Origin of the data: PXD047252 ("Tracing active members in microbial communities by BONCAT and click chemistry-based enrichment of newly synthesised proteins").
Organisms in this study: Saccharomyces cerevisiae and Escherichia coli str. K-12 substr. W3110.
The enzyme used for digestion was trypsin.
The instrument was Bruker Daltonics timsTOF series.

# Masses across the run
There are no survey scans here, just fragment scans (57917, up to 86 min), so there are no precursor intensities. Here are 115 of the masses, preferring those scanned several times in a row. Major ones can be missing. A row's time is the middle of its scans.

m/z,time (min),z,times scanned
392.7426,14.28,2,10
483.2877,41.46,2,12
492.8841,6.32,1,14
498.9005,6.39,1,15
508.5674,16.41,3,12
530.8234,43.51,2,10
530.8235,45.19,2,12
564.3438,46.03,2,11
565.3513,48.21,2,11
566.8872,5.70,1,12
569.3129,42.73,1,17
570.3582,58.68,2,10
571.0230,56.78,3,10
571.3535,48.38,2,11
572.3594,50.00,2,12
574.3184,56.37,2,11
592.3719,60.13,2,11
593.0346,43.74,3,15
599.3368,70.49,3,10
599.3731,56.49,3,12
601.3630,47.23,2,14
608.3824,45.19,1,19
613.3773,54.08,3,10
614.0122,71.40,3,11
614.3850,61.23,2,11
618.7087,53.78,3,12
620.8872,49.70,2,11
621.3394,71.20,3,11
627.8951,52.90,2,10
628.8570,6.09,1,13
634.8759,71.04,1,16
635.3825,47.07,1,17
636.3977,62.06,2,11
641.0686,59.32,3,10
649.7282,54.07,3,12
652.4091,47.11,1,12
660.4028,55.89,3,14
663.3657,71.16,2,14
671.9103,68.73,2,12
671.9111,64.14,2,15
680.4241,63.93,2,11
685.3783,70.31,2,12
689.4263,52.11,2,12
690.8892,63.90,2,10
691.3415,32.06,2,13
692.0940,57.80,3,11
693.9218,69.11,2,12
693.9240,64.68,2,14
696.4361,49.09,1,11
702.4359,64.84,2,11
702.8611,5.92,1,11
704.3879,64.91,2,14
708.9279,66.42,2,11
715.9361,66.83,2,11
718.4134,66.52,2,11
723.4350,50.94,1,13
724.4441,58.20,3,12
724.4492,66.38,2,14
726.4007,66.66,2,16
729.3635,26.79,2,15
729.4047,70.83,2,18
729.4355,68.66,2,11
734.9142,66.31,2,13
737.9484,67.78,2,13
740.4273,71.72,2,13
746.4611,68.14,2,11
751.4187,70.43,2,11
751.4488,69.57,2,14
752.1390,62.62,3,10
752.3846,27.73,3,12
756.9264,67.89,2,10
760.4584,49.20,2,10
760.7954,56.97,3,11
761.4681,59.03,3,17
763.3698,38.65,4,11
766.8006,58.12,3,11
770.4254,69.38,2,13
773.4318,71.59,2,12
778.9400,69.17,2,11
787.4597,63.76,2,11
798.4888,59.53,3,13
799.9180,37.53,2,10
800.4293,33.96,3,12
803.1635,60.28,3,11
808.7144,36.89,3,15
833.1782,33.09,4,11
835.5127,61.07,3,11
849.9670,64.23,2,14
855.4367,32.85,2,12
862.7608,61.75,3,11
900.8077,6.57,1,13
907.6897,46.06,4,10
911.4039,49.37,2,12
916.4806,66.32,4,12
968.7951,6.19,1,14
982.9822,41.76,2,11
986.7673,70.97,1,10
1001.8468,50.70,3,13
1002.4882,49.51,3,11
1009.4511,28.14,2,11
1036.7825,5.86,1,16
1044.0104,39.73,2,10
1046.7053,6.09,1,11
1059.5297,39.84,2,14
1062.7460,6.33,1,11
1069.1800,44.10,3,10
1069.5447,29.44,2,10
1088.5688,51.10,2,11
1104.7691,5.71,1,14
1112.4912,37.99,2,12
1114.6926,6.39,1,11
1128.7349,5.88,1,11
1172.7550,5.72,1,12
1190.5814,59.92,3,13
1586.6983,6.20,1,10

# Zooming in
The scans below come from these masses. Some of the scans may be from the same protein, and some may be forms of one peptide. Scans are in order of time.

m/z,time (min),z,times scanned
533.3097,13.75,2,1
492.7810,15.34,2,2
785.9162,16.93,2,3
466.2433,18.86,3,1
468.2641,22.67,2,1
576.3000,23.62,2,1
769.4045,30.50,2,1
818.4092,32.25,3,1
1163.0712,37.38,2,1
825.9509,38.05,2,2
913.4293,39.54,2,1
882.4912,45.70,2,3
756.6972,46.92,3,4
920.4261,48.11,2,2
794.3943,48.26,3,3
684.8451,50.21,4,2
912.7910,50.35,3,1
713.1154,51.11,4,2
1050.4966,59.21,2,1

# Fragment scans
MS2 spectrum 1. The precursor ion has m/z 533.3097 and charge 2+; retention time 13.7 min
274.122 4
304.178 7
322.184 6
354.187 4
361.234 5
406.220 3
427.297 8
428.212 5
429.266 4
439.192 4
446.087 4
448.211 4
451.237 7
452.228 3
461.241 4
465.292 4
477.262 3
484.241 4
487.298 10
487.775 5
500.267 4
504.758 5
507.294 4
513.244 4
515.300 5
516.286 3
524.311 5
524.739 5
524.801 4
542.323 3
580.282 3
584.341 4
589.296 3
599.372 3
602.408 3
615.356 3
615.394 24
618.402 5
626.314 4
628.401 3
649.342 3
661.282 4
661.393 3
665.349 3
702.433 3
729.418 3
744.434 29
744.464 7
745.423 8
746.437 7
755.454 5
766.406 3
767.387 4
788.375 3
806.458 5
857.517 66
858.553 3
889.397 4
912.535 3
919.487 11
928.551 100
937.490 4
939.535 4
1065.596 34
Candidate sequences: {"HAIEKNVVR": "high"}
Interpreted peaks: 304.178 b3-H2O | 322.184 b3 | 429.266 y7^2 | 451.237 b4 | 487.298 y4 | 524.311 precursor-H2O^2 | 524.801 precursor-NH3^2 | 615.394 y5 | 744.434 y6 | 857.517 y7 | 928.551 y8

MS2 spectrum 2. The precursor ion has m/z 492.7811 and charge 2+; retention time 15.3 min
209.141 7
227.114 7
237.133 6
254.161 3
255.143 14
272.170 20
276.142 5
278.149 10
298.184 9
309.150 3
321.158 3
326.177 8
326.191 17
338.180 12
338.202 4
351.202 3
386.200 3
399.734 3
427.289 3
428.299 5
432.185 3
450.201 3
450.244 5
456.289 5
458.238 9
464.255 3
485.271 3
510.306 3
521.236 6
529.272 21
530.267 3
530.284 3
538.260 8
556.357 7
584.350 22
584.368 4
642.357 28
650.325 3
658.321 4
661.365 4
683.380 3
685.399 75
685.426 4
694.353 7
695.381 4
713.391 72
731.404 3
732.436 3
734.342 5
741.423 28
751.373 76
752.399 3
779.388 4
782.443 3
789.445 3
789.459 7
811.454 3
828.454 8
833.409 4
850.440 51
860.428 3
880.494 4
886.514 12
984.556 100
Candidate sequences: {"SRVLAGEPR": "high"}
Interpreted peaks: 227.114 b2-NH3 | 254.161 y2-H2O | 255.143 y2-NH3 | 272.170 y2 | 326.177 b3-NH3 | 428.299 a4 | 456.289 b4 | 458.238 y4 | 510.306 b5-NH3 | 529.272 y5 | 556.357 a6 | 584.350 b6 | 642.357 y6 | 685.399 a7 | 695.381 b7-H2O | 713.391 b7 | 741.423 y7 | 880.494 y8-NH3 | 984.556 precursor

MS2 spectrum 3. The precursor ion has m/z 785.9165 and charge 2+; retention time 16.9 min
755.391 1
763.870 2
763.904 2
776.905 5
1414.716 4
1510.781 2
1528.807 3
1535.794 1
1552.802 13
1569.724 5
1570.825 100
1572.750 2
Candidate sequences: {"REGRPSEGETLIAR": "low"}
Interpreted peaks: 776.905 precursor-H2O^2 | 1414.716 y13 | 1570.825 precursor

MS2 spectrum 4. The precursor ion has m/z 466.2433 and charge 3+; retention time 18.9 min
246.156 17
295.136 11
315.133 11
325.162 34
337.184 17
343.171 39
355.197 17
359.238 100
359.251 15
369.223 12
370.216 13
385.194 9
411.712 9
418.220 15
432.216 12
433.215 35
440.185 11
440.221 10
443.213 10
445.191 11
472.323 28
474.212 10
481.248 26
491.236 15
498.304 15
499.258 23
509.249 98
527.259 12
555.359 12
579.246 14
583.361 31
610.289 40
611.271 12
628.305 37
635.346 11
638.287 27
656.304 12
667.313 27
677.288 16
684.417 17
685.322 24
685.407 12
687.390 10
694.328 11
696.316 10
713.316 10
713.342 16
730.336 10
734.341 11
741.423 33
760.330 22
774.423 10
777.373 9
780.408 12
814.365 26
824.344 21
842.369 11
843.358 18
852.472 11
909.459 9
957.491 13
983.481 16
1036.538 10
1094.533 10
Candidate sequences: {"EGRPSEGET(-h2o)LIAR": "fairly high"}
Interpreted peaks: 246.156 y2 | 325.162 b3-H2O | 343.171 b3 | 359.238 y3 | 440.221 b4 | 472.323 y4 | 499.258 a5 | 509.249 b5-H2O | 527.259 b5 | 555.359 y5 | 628.305 a6 | 638.287 b6-H2O | 656.304 b6 | 684.417 y6 | 685.322 a7 | 713.316 b7 | 741.423 y7 | 814.365 a8 | 824.344 b8-H2O | 842.369 b8 | 852.472 y8-H2O | 957.491 y9 | 1036.538 y10-H2O

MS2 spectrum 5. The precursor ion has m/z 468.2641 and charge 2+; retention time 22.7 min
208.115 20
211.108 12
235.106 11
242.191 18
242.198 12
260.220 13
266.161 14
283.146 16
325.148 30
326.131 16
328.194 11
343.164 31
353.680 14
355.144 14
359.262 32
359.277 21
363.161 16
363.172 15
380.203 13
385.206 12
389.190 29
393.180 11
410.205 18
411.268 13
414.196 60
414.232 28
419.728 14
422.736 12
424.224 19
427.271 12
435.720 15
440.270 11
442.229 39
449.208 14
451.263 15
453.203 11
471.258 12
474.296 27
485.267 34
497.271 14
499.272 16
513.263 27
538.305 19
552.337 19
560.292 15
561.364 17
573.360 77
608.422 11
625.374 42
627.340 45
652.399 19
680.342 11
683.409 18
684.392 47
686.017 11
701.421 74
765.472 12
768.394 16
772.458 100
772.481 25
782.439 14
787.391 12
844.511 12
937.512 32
Candidate sequences: {"YAQVDVIK": "high"}
Interpreted peaks: 235.106 b2 | 359.262 y3 | 363.161 b3 | 414.196 internal AQVD | 442.229 internal QVDV | 474.296 y4 | 573.360 y5 | 683.409 y6-H2O | 684.392 y6-NH3 | 701.421 y6 | 772.458 y7

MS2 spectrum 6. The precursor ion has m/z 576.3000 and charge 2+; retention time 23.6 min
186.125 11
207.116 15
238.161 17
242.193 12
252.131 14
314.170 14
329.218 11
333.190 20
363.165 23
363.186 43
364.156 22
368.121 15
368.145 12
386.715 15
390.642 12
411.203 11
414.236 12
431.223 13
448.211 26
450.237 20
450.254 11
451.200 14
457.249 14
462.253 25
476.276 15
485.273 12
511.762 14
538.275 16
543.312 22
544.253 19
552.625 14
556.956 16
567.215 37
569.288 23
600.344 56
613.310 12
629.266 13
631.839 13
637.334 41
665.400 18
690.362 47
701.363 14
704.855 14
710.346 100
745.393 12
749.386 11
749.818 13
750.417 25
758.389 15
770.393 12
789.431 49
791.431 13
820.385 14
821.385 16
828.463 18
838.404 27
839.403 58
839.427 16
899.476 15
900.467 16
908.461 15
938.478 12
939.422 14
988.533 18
Against scan 5, this peptide measures about 216.07 Da heavier. The peaks in common include that scan's b3. Moved by the same mass: scan 5's y4 to 690.362 (y6 here), y5 to 789.431 (y7 here), y7 to 988.533 (y9 here).
Candidate sequences: {"YAQVDVIKSE": "high"}
Interpreted peaks: 314.170 internal VDV | 329.218 internal IKS | 363.165 b3 | 363.186 y3 | 450.254 b8-H2O^2 | 690.362 y6 | 789.431 y7 | 899.476 y8-H2O | 988.533 y9

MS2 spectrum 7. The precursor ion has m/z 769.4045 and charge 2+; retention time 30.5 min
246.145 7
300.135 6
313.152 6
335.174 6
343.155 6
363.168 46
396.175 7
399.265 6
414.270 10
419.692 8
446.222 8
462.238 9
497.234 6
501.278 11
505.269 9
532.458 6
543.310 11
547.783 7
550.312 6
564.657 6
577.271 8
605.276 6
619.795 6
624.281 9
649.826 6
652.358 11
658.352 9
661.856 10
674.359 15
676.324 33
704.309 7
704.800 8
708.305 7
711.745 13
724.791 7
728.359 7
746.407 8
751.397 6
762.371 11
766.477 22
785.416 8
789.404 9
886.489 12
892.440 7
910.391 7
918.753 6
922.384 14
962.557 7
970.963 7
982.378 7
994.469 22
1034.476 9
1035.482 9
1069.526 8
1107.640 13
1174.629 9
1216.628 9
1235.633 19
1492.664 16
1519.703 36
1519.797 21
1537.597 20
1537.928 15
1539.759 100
Candidate sequences: {"YAQVDVIKSETIAT": "high"}
Interpreted peaks: 335.174 a3 | 363.168 b3 | 462.238 b4 | 577.271 b5 | 652.358 y12^2 | 674.359 b12^2 | 676.324 b6 | 789.404 b7 | 1216.628 b11-H2O

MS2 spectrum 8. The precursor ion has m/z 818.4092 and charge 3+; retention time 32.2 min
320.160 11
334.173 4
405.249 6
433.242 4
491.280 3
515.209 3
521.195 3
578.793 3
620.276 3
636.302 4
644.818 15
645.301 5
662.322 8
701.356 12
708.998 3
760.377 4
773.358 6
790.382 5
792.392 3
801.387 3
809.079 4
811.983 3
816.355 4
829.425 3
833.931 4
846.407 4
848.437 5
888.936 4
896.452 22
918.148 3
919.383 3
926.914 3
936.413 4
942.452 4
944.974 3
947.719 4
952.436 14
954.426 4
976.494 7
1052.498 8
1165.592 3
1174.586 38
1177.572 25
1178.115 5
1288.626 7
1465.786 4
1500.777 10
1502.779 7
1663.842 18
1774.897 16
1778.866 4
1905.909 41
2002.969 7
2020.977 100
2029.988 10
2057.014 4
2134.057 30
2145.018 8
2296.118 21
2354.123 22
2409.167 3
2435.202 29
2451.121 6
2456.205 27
Candidate sequences: {"VGYINDQYVLNPTQDELKESK": "high"}
Interpreted peaks: 320.160 b3 | 334.173 internal GYI | 405.249 a4 | 433.242 b4 | 491.280 y4 | 521.195 internal NDQY | 578.793 y10-H2O^2 | 636.302 y11-NH3^2 | 644.818 y11^2 | 662.322 b6 | 701.356 y12^2 | 790.382 b7 | 848.437 y7 | 896.452 y15^2 | 936.413 b8-NH3 | 944.974 y16-H2O^2 | 976.494 y8 | 1052.498 b9 | 1165.592 b10 | 1174.586 y10 | 1177.572 y20^2 | 1288.626 y11 | 1500.777 y13 | 1663.842 y14 | 1774.897 y15-NH3 | 2002.969 y17-H2O | 2020.977 y17 | 2134.057 y18 | 2354.123 y20

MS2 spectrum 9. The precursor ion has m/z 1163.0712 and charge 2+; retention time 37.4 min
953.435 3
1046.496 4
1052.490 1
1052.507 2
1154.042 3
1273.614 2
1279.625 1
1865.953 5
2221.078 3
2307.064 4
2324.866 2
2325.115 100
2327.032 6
Candidate sequences: {"VGYINDQYVLNPTQDELKES": "low"}
Interpreted peaks: 953.435 b8 | 1046.496 y9 | 1052.507 b9 | 1154.042 precursor-H2O^2 | 1273.614 y11 | 1279.625 b11 | 2325.115 precursor

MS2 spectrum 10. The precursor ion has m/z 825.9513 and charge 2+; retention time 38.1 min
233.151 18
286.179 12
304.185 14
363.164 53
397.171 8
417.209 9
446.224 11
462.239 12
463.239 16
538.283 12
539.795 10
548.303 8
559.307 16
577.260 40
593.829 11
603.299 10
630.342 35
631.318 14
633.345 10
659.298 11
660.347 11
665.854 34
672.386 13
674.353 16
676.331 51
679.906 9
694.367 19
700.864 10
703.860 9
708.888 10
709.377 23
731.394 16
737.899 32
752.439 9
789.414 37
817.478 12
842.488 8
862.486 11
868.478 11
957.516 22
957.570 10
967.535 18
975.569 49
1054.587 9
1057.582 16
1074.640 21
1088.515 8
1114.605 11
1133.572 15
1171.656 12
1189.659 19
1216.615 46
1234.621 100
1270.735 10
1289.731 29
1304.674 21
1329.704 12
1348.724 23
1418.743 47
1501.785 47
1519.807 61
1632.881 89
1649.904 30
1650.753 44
Against scan 7, the neutral mass is about 113.09 Da heavier. Shared peaks include scan 7's b3, b4, b5, b6, b7 and b12^2. Shifted by that mass, divided by the ion's charge: scan 7's y12^2 to 708.888 (y13^2 here).
Candidate sequences: {"YAQVDVIKSETIATL": "high"}
Interpreted peaks: 233.151 y2 | 286.179 y3-H2O | 304.185 y3 | 363.164 b3 | 446.224 internal KSET | 462.239 b4 | 577.260 b5 | 659.298 b6-NH3 | 665.854 b12-NH3^2 | 674.353 b12^2 | 676.331 b6 | 700.864 b13-H2O^2 | 708.888 y13^2 | 789.414 b7 | 862.486 y8 | 957.570 y9-H2O | 975.569 y9 | 1074.640 y10 | 1133.572 b10 | 1171.656 y11-H2O | 1189.659 y11 | 1216.615 b11-H2O | 1234.621 b11 | 1270.735 y12-H2O | 1329.704 b12-H2O | 1418.743 b13 | 1501.785 b14-H2O | 1519.807 b14

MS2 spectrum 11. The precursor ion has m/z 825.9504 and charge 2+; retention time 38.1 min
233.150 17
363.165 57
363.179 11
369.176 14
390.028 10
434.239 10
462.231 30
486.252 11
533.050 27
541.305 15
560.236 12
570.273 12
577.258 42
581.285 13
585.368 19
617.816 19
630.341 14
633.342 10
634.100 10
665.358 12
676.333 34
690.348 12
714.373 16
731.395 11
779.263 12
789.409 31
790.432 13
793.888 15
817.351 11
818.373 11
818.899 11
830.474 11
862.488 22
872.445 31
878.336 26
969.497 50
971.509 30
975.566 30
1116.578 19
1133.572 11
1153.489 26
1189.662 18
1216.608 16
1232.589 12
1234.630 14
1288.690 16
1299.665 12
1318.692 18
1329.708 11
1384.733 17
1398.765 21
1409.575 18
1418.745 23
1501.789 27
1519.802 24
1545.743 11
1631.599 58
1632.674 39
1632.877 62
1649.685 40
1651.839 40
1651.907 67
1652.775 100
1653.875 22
Same precursor as scan 10 and at about the same time. Shared peaks include scan 10's b10, b11, b13, b14, y2, y8, y9 and y11.
Candidate sequences: {"YAQVDVIKSETIATL": "high"}
Interpreted peaks: 233.150 y2 | 363.165 b3 | 434.239 a4 | 462.231 b4 | 560.236 b5-NH3 | 577.258 b5 | 617.816 b11^2 | 665.358 b12-H2O^2 | 676.333 b6 | 789.409 b7 | 862.488 y8 | 975.566 y9 | 1133.572 b10 | 1189.662 y11 | 1216.608 b11-H2O | 1234.630 b11 | 1329.708 b12-H2O | 1398.765 y13-H2O | 1418.745 b13 | 1501.789 b14-H2O | 1519.802 b14

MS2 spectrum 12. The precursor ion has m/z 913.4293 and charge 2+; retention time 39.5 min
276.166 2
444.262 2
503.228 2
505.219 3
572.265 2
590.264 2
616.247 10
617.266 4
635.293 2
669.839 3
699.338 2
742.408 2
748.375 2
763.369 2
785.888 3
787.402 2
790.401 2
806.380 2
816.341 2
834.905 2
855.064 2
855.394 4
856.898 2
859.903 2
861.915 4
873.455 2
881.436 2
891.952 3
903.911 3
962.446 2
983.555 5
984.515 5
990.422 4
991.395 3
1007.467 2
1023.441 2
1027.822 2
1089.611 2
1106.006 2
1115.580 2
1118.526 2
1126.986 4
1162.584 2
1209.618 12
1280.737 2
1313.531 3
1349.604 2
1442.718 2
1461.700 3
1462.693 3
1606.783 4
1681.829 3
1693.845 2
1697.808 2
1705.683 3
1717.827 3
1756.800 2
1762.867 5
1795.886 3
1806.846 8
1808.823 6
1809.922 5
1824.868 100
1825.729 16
Candidate sequences: unassigned

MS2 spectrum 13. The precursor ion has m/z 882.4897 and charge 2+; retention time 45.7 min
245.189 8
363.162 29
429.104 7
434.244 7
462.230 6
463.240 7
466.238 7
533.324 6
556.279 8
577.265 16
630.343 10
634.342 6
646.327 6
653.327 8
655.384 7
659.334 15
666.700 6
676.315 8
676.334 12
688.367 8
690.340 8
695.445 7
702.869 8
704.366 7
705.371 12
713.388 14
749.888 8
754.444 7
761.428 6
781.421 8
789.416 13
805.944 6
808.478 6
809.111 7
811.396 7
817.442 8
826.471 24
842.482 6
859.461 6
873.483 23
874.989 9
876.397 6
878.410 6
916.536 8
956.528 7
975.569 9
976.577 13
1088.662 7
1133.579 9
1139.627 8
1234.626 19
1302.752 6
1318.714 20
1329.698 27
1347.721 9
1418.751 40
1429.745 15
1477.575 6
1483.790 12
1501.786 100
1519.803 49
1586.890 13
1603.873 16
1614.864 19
Compared with scan 10, this peptide measures about 113.08 Da heavier. Recurring here: scan 10's b4, b5, b6, b7, b10, b11, b13 and b14. Moved by the same mass: scan 10's y8 to 975.569 (y9 here), y9 to 1088.662 (y10 here), y11 to 1302.752 (y12 here).
Candidate sequences: {"YAQVDVIKSETIATLL": "high"}
Interpreted peaks: 245.189 y2 | 363.162 b3 | 434.244 a4 | 462.230 b4 | 577.265 b5 | 676.334 b6 | 789.416 b7 | 873.483 precursor-H2O^2 | 975.569 y9 | 1088.662 y10 | 1133.579 b10 | 1234.626 b11 | 1302.752 y12 | 1329.698 b12-H2O | 1347.721 b12 | 1418.751 b13 | 1501.786 b14-H2O | 1519.803 b14 | 1614.864 b15-H2O

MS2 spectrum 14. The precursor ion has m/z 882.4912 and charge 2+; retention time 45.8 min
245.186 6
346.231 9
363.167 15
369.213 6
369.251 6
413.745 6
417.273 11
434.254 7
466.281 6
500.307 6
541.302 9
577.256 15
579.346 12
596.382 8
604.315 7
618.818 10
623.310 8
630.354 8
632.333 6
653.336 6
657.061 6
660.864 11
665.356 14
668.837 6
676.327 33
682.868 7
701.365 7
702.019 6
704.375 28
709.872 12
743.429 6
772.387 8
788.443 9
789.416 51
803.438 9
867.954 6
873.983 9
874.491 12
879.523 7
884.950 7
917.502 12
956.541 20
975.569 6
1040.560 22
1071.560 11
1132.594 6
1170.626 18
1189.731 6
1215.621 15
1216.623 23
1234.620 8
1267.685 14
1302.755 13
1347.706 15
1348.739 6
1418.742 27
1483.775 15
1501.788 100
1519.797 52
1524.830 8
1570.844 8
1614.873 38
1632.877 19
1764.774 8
Same precursor as scan 13 and at about the same time. The peaks in common include that scan's b7, b11, b12, b13, b14, y2, y9 and y12.
Candidate sequences: {"YAQVDVIKSETIATLL": "high"}
Interpreted peaks: 245.186 y2 | 346.231 y3 | 363.167 b3 | 417.273 y4 | 577.256 b5 | 665.356 b12-H2O^2 | 676.327 b6 | 701.365 b13-NH3^2 | 709.872 b13^2 | 772.387 b7-NH3 | 789.416 b7 | 873.983 precursor-NH3^2 | 874.491 precursor-NH3^2+i | 917.502 b8 | 975.569 y9 | 1216.623 b11-H2O | 1234.620 b11 | 1302.755 y12 | 1347.706 b12 | 1418.742 b13 | 1501.788 b14-H2O | 1519.797 b14 | 1614.873 b15-H2O | 1632.877 b15

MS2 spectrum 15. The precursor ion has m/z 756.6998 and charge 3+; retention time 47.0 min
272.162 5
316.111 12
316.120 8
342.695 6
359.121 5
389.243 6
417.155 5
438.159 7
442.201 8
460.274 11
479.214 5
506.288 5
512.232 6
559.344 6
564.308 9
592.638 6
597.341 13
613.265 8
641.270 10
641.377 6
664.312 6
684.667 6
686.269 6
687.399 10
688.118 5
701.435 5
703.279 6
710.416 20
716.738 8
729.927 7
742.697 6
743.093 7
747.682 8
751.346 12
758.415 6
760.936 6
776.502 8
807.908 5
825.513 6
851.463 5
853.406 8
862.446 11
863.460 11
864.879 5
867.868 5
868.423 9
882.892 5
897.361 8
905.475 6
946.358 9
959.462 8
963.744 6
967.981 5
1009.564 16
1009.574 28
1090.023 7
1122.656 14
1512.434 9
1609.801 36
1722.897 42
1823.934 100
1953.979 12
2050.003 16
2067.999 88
Candidate sequences: {"AEDETLDENELGEILHAIEK": "high"}
Interpreted peaks: 316.111 b3 | 359.121 internal DEN | 389.243 y3 | 460.274 y4 | 597.341 y5 | 641.270 b6-H2O | 710.416 y6 | 967.981 y17-H2O^2 | 1009.564 y9 | 1090.023 y19-H2O^2 | 1122.656 y10 | 1609.801 y14 | 1722.897 y15 | 1823.934 y16 | 2050.003 y18-H2O | 2067.999 y18

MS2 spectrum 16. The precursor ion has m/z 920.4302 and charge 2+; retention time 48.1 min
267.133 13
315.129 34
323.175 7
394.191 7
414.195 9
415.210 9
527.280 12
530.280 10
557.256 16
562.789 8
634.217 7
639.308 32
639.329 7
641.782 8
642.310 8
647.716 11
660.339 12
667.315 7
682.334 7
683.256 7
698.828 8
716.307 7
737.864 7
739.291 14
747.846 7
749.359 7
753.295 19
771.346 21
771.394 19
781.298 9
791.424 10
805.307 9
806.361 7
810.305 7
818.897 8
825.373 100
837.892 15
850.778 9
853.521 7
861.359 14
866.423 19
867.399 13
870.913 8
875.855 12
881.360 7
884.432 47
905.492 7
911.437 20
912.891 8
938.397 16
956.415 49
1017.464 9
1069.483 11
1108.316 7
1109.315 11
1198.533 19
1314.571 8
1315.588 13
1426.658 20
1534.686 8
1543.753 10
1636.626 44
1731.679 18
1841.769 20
Candidate sequences: {"DAQVLDELMGERTDTF": "fairly high"}
Interpreted peaks: 267.133 y2 | 315.129 b3 | 414.195 b4 | 527.280 b5 | 639.308 y5 | 642.310 b6 | 771.346 b7 | 825.373 y7 | 837.892 b15^2 | 866.423 b8-H2O | 867.399 b8-NH3 | 884.432 b8 | 911.437 precursor-H2O^2 | 938.397 y8-H2O | 956.415 y8 | 1069.483 y9 | 1198.533 y10 | 1426.658 y12

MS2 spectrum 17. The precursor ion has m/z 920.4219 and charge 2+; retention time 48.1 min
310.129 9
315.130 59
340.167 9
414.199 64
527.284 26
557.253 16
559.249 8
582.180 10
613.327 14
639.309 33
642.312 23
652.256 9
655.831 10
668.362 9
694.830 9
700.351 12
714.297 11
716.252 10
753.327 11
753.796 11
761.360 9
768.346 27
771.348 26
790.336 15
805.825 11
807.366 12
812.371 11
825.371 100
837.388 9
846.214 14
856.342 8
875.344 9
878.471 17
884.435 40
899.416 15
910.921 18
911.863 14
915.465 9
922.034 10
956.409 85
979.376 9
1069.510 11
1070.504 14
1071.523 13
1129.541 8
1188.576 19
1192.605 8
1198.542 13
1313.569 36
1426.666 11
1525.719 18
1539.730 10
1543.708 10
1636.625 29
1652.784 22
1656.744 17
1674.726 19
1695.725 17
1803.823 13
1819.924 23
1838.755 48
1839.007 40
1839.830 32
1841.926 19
Same precursor as scan 16 and at about the same time. Shared peaks include scan 16's b6, b7, b8, y5, y7, y8, y10 and y12.
Candidate sequences: {"DAQVLDELMGERTDTF": "high"}
Interpreted peaks: 315.130 b3 | 414.199 b4 | 527.284 b5 | 639.309 y5 | 642.312 b6 | 768.346 y6 | 771.348 b7 | 807.366 y7-H2O | 825.371 y7 | 884.435 b8 | 956.409 y8 | 1069.510 y9 | 1198.542 y10 | 1313.569 y11 | 1426.666 y12 | 1525.719 y13 | 1656.744 b15-H2O

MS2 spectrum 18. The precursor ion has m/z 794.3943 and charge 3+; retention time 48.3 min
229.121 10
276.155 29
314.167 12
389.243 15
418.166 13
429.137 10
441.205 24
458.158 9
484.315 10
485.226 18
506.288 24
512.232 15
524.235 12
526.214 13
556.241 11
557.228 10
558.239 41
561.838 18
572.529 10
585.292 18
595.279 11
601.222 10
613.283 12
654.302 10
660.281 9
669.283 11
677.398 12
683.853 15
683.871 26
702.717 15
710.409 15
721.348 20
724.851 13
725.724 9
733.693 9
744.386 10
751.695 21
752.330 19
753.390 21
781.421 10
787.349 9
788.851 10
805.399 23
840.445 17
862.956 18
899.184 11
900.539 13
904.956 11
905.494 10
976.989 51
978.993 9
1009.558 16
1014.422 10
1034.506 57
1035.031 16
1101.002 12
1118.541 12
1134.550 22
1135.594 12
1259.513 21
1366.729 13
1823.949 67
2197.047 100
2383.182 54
Against scan 15, this peptide measures about 113.08 Da heavier. The peaks in common include scan 15's y3, y6, y9 and y16.
Candidate sequences: {"LAEDETLDENELGEILHAIEK": "high"}
Interpreted peaks: 276.155 y2 | 314.167 b3 | 389.243 y3 | 558.239 b5 | 561.838 y10^2 | 710.409 y6 | 805.399 y14^2 | 976.989 y17^2 | 1009.558 y9 | 1034.506 y18^2 | 1134.550 y20^2 | 1259.513 b11 | 1823.949 y16 | 2197.047 y19

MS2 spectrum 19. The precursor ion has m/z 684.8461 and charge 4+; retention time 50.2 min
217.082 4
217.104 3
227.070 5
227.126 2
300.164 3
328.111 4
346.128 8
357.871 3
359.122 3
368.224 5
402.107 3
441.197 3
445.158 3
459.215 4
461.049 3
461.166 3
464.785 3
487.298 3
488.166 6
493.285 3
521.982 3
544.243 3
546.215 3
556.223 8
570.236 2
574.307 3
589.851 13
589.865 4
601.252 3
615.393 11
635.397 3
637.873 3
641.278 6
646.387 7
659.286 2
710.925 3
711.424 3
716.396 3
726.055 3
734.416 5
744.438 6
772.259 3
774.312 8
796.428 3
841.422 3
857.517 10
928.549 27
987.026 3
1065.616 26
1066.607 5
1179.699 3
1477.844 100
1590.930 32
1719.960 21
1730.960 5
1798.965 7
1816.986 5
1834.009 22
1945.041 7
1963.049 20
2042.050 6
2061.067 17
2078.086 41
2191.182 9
Compared with scan 15, this peptide measures about 468.28 Da heavier. Shifted by that mass: that scan's y3 to 857.517 (y7 here), y4 to 928.549 (y8 here), y5 to 1065.616 (y9 here), y9 to 1477.844 (y13 here), y10 to 1590.930 (y14 here).
Candidate sequences: {"AEDETLDENELGEILHAIEKNVVR": "high"}
Interpreted peaks: 445.158 b4 | 464.785 y8^2 | 487.298 y4 | 493.285 y13^3 | 589.851 y10^2 | 615.393 y5 | 637.873 y11-NH3^2 | 641.278 b6-H2O | 646.387 y11^2 | 659.286 b6 | 710.925 y12^2 | 711.424 y12^2+i | 744.438 y6 | 774.312 b7 | 857.517 y7 | 928.549 y8 | 1065.616 y9 | 1477.844 y13 | 1590.930 y14 | 1719.960 y15 | 1816.986 y16-NH3 | 1834.009 y16 | 1945.041 y17-H2O | 1963.049 y17 | 2061.067 y18-NH3 | 2078.086 y18 | 2191.182 y19

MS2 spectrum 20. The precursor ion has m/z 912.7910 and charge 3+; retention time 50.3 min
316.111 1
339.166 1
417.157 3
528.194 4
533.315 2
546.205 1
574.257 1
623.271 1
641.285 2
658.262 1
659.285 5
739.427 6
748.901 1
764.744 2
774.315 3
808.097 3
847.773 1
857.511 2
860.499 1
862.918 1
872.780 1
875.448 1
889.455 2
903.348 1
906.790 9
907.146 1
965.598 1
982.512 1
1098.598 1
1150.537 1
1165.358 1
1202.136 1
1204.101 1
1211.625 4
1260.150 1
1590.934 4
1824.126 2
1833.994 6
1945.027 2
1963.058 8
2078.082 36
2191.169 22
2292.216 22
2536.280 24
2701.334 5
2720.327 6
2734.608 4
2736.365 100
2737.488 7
Same neutral mass as scan 19, in a different charge state and at about the same time. Recurring here: that scan's b6, b7, y7, y14, y16, y17, y18 and y19.
Candidate sequences: {"AEDETLDENELGEILHAIEKNVVR": "high"}
Interpreted peaks: 316.111 b3 | 528.194 b5-H2O | 533.315 y9^2 | 546.205 b5 | 641.285 b6-H2O | 659.285 b6 | 739.427 y13^2 | 774.315 b7 | 857.511 y7 | 860.499 y15^2 | 903.348 b8 | 906.790 precursor-H2O^3 | 1202.136 y21-H2O^2 | 1260.150 y22-NH3^2 | 1590.934 y14 | 1833.994 y16 | 1945.027 y17-H2O | 1963.058 y17 | 2078.082 y18 | 2191.169 y19 | 2292.216 y20 | 2536.280 y22 | 2736.365 precursor

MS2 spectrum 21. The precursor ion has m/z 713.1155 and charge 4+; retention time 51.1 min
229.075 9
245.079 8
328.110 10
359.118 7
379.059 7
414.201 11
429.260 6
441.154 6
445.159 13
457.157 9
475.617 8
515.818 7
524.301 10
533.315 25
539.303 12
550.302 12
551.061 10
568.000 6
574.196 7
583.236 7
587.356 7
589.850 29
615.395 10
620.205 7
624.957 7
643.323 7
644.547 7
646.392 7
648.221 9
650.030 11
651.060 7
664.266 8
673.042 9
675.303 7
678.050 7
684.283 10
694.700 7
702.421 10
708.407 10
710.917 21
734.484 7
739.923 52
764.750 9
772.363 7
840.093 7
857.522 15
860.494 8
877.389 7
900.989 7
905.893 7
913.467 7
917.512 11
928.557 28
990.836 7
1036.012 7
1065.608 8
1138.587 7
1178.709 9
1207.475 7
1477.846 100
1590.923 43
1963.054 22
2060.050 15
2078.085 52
Relative to scan 19, the neutral mass is about 113.08 Da heavier. Shared peaks include scan 19's y9, y10^2, y11^2, y12^2, y13, y14, y17 and y18. Shifted by that mass: that scan's b6 to 772.363 (b7 here).
Candidate sequences: {"LAEDETLDENELGEILHAIEKNVVR": "high"}
Interpreted peaks: 245.079 internal ED | 359.118 internal DEN | 414.201 internal NELG | 429.260 y7^2 | 445.159 internal AEDE | 524.301 y9-H2O^2 | 533.315 y9^2 | 589.850 y10^2 | 615.395 y5 | 646.392 y11^2 | 710.917 y12^2 | 764.750 y20^3 | 772.363 b7 | 857.522 y7 | 860.494 y15^2 | 917.512 y16^2 | 928.557 y8 | 1065.608 y9 | 1178.709 y10 | 1477.846 y13 | 1590.923 y14 | 1963.054 y17 | 2060.050 y18-H2O | 2078.085 y18

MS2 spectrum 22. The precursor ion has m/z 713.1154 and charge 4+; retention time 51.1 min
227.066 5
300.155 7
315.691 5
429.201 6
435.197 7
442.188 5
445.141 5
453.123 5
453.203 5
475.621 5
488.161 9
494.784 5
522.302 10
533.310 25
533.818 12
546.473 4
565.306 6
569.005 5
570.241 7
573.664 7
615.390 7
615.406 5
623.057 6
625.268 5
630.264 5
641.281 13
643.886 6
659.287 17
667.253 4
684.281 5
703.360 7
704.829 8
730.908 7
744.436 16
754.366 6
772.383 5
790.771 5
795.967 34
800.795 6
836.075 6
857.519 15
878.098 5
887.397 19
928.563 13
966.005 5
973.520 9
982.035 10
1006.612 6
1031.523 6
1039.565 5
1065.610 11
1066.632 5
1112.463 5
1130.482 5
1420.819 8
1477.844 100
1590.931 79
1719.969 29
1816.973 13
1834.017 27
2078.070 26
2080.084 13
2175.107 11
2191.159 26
The same precursor as scan 21 and at about the same time. Recurring here: scan 21's y5, y7, y8, y9, y9^2, y13, y14 and y18.
Candidate sequences: {"LAEDETLDENELGEILHAIEKNVVR": "high"}
Interpreted peaks: 300.155 internal ELG | 429.201 b4 | 488.161 internal DENE | 533.310 y9^2 | 615.390 y5 | 641.281 b6-H2O | 659.287 b6 | 730.908 y13-NH3^2 | 744.436 y6 | 754.366 b7-H2O | 795.967 y14^2 | 857.519 y7 | 887.397 b8 | 928.563 y8 | 973.520 y17-NH3^2 | 982.035 y17^2 | 1065.610 y9 | 1112.463 b10-H2O | 1130.482 b10 | 1420.819 y12 | 1477.844 y13 | 1590.931 y14 | 1719.969 y15 | 1816.973 y16-NH3 | 1834.017 y16 | 2078.070 y18 | 2191.159 y19

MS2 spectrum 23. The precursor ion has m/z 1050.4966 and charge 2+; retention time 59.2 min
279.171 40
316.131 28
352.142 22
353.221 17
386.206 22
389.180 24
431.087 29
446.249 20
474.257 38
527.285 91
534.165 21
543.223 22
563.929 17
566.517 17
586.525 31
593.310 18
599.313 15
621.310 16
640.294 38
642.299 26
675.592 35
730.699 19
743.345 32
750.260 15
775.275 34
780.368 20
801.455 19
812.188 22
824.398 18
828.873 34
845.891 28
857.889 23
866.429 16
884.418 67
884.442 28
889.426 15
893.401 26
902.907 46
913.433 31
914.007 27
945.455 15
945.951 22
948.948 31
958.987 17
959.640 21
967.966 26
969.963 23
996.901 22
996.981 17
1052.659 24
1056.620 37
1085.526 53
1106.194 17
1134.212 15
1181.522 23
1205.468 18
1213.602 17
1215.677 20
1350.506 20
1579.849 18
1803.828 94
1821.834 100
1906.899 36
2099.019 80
Against scan 16, this peptide measures about 260.13 Da heavier. Recurring here: that scan's b5 and b8. Shifted by that mass, divided by the ion's charge: scan 16's b15^2 to 967.966 (b17^2 here), y7 to 1085.526 (y9 here).
Candidate sequences: {"DAQVLDELMGERTDTFLF": "medium"}
Interpreted peaks: 279.171 y2 | 527.285 b5 | 828.873 b15-H2O^2 | 866.429 b8-H2O | 884.442 b8 | 902.907 b16-NH3^2 | 948.948 y16-NH3^2 | 967.966 b17^2 | 1085.526 y9 | 1803.828 b16-H2O | 1821.834 b16

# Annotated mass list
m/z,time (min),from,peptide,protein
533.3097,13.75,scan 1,HAIEKNVVR,pnp
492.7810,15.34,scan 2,SRVLAGEPR,pnp
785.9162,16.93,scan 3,REGRPSEGETLIAR (uncertain),"pnp, if the peptide is right"
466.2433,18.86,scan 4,EGRPSEGET(-h2o)LIAR,pnp
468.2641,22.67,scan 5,YAQVDVIK,pnp
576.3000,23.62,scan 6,YAQVDVIKSE,pnp
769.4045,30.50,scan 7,YAQVDVIKSETIAT,pnp
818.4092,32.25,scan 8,VGYINDQYVLNPTQDELKESK,pnp
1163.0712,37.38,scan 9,VGYINDQYVLNPTQDELKES (uncertain),"pnp, if the peptide is right"
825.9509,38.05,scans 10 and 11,YAQVDVIKSETIATL,pnp
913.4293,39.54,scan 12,no label,-
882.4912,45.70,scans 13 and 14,YAQVDVIKSETIATLL,pnp
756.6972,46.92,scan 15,AEDETLDENELGEILHAIEK,pnp
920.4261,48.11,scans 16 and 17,DAQVLDELMGERTDTF,pnp
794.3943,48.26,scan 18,LAEDETLDENELGEILHAIEK,pnp
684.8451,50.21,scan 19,AEDETLDENELGEILHAIEKNVVR,pnp
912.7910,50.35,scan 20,AEDETLDENELGEILHAIEKNVVR,pnp
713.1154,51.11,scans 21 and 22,LAEDETLDENELGEILHAIEKNVVR,pnp
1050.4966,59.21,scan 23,DAQVLDELMGERTDTFLF (uncertain),"pnp, if the peptide is right"

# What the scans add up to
- Scans 1, 2, 4, 5, 6, 7, 8, 10, 11, 13, 14, 15, 16, 17, 18, 19, 20, 21 and 22: 14 peptides of Polyribonucleotide nucleotidyltransferase (pnp, Q8X9M3). These scans cover residues 81-93, 154-174, 267-315 and 361-376 of its 711 residues. Scans 3, 9 and 23 may belong here too.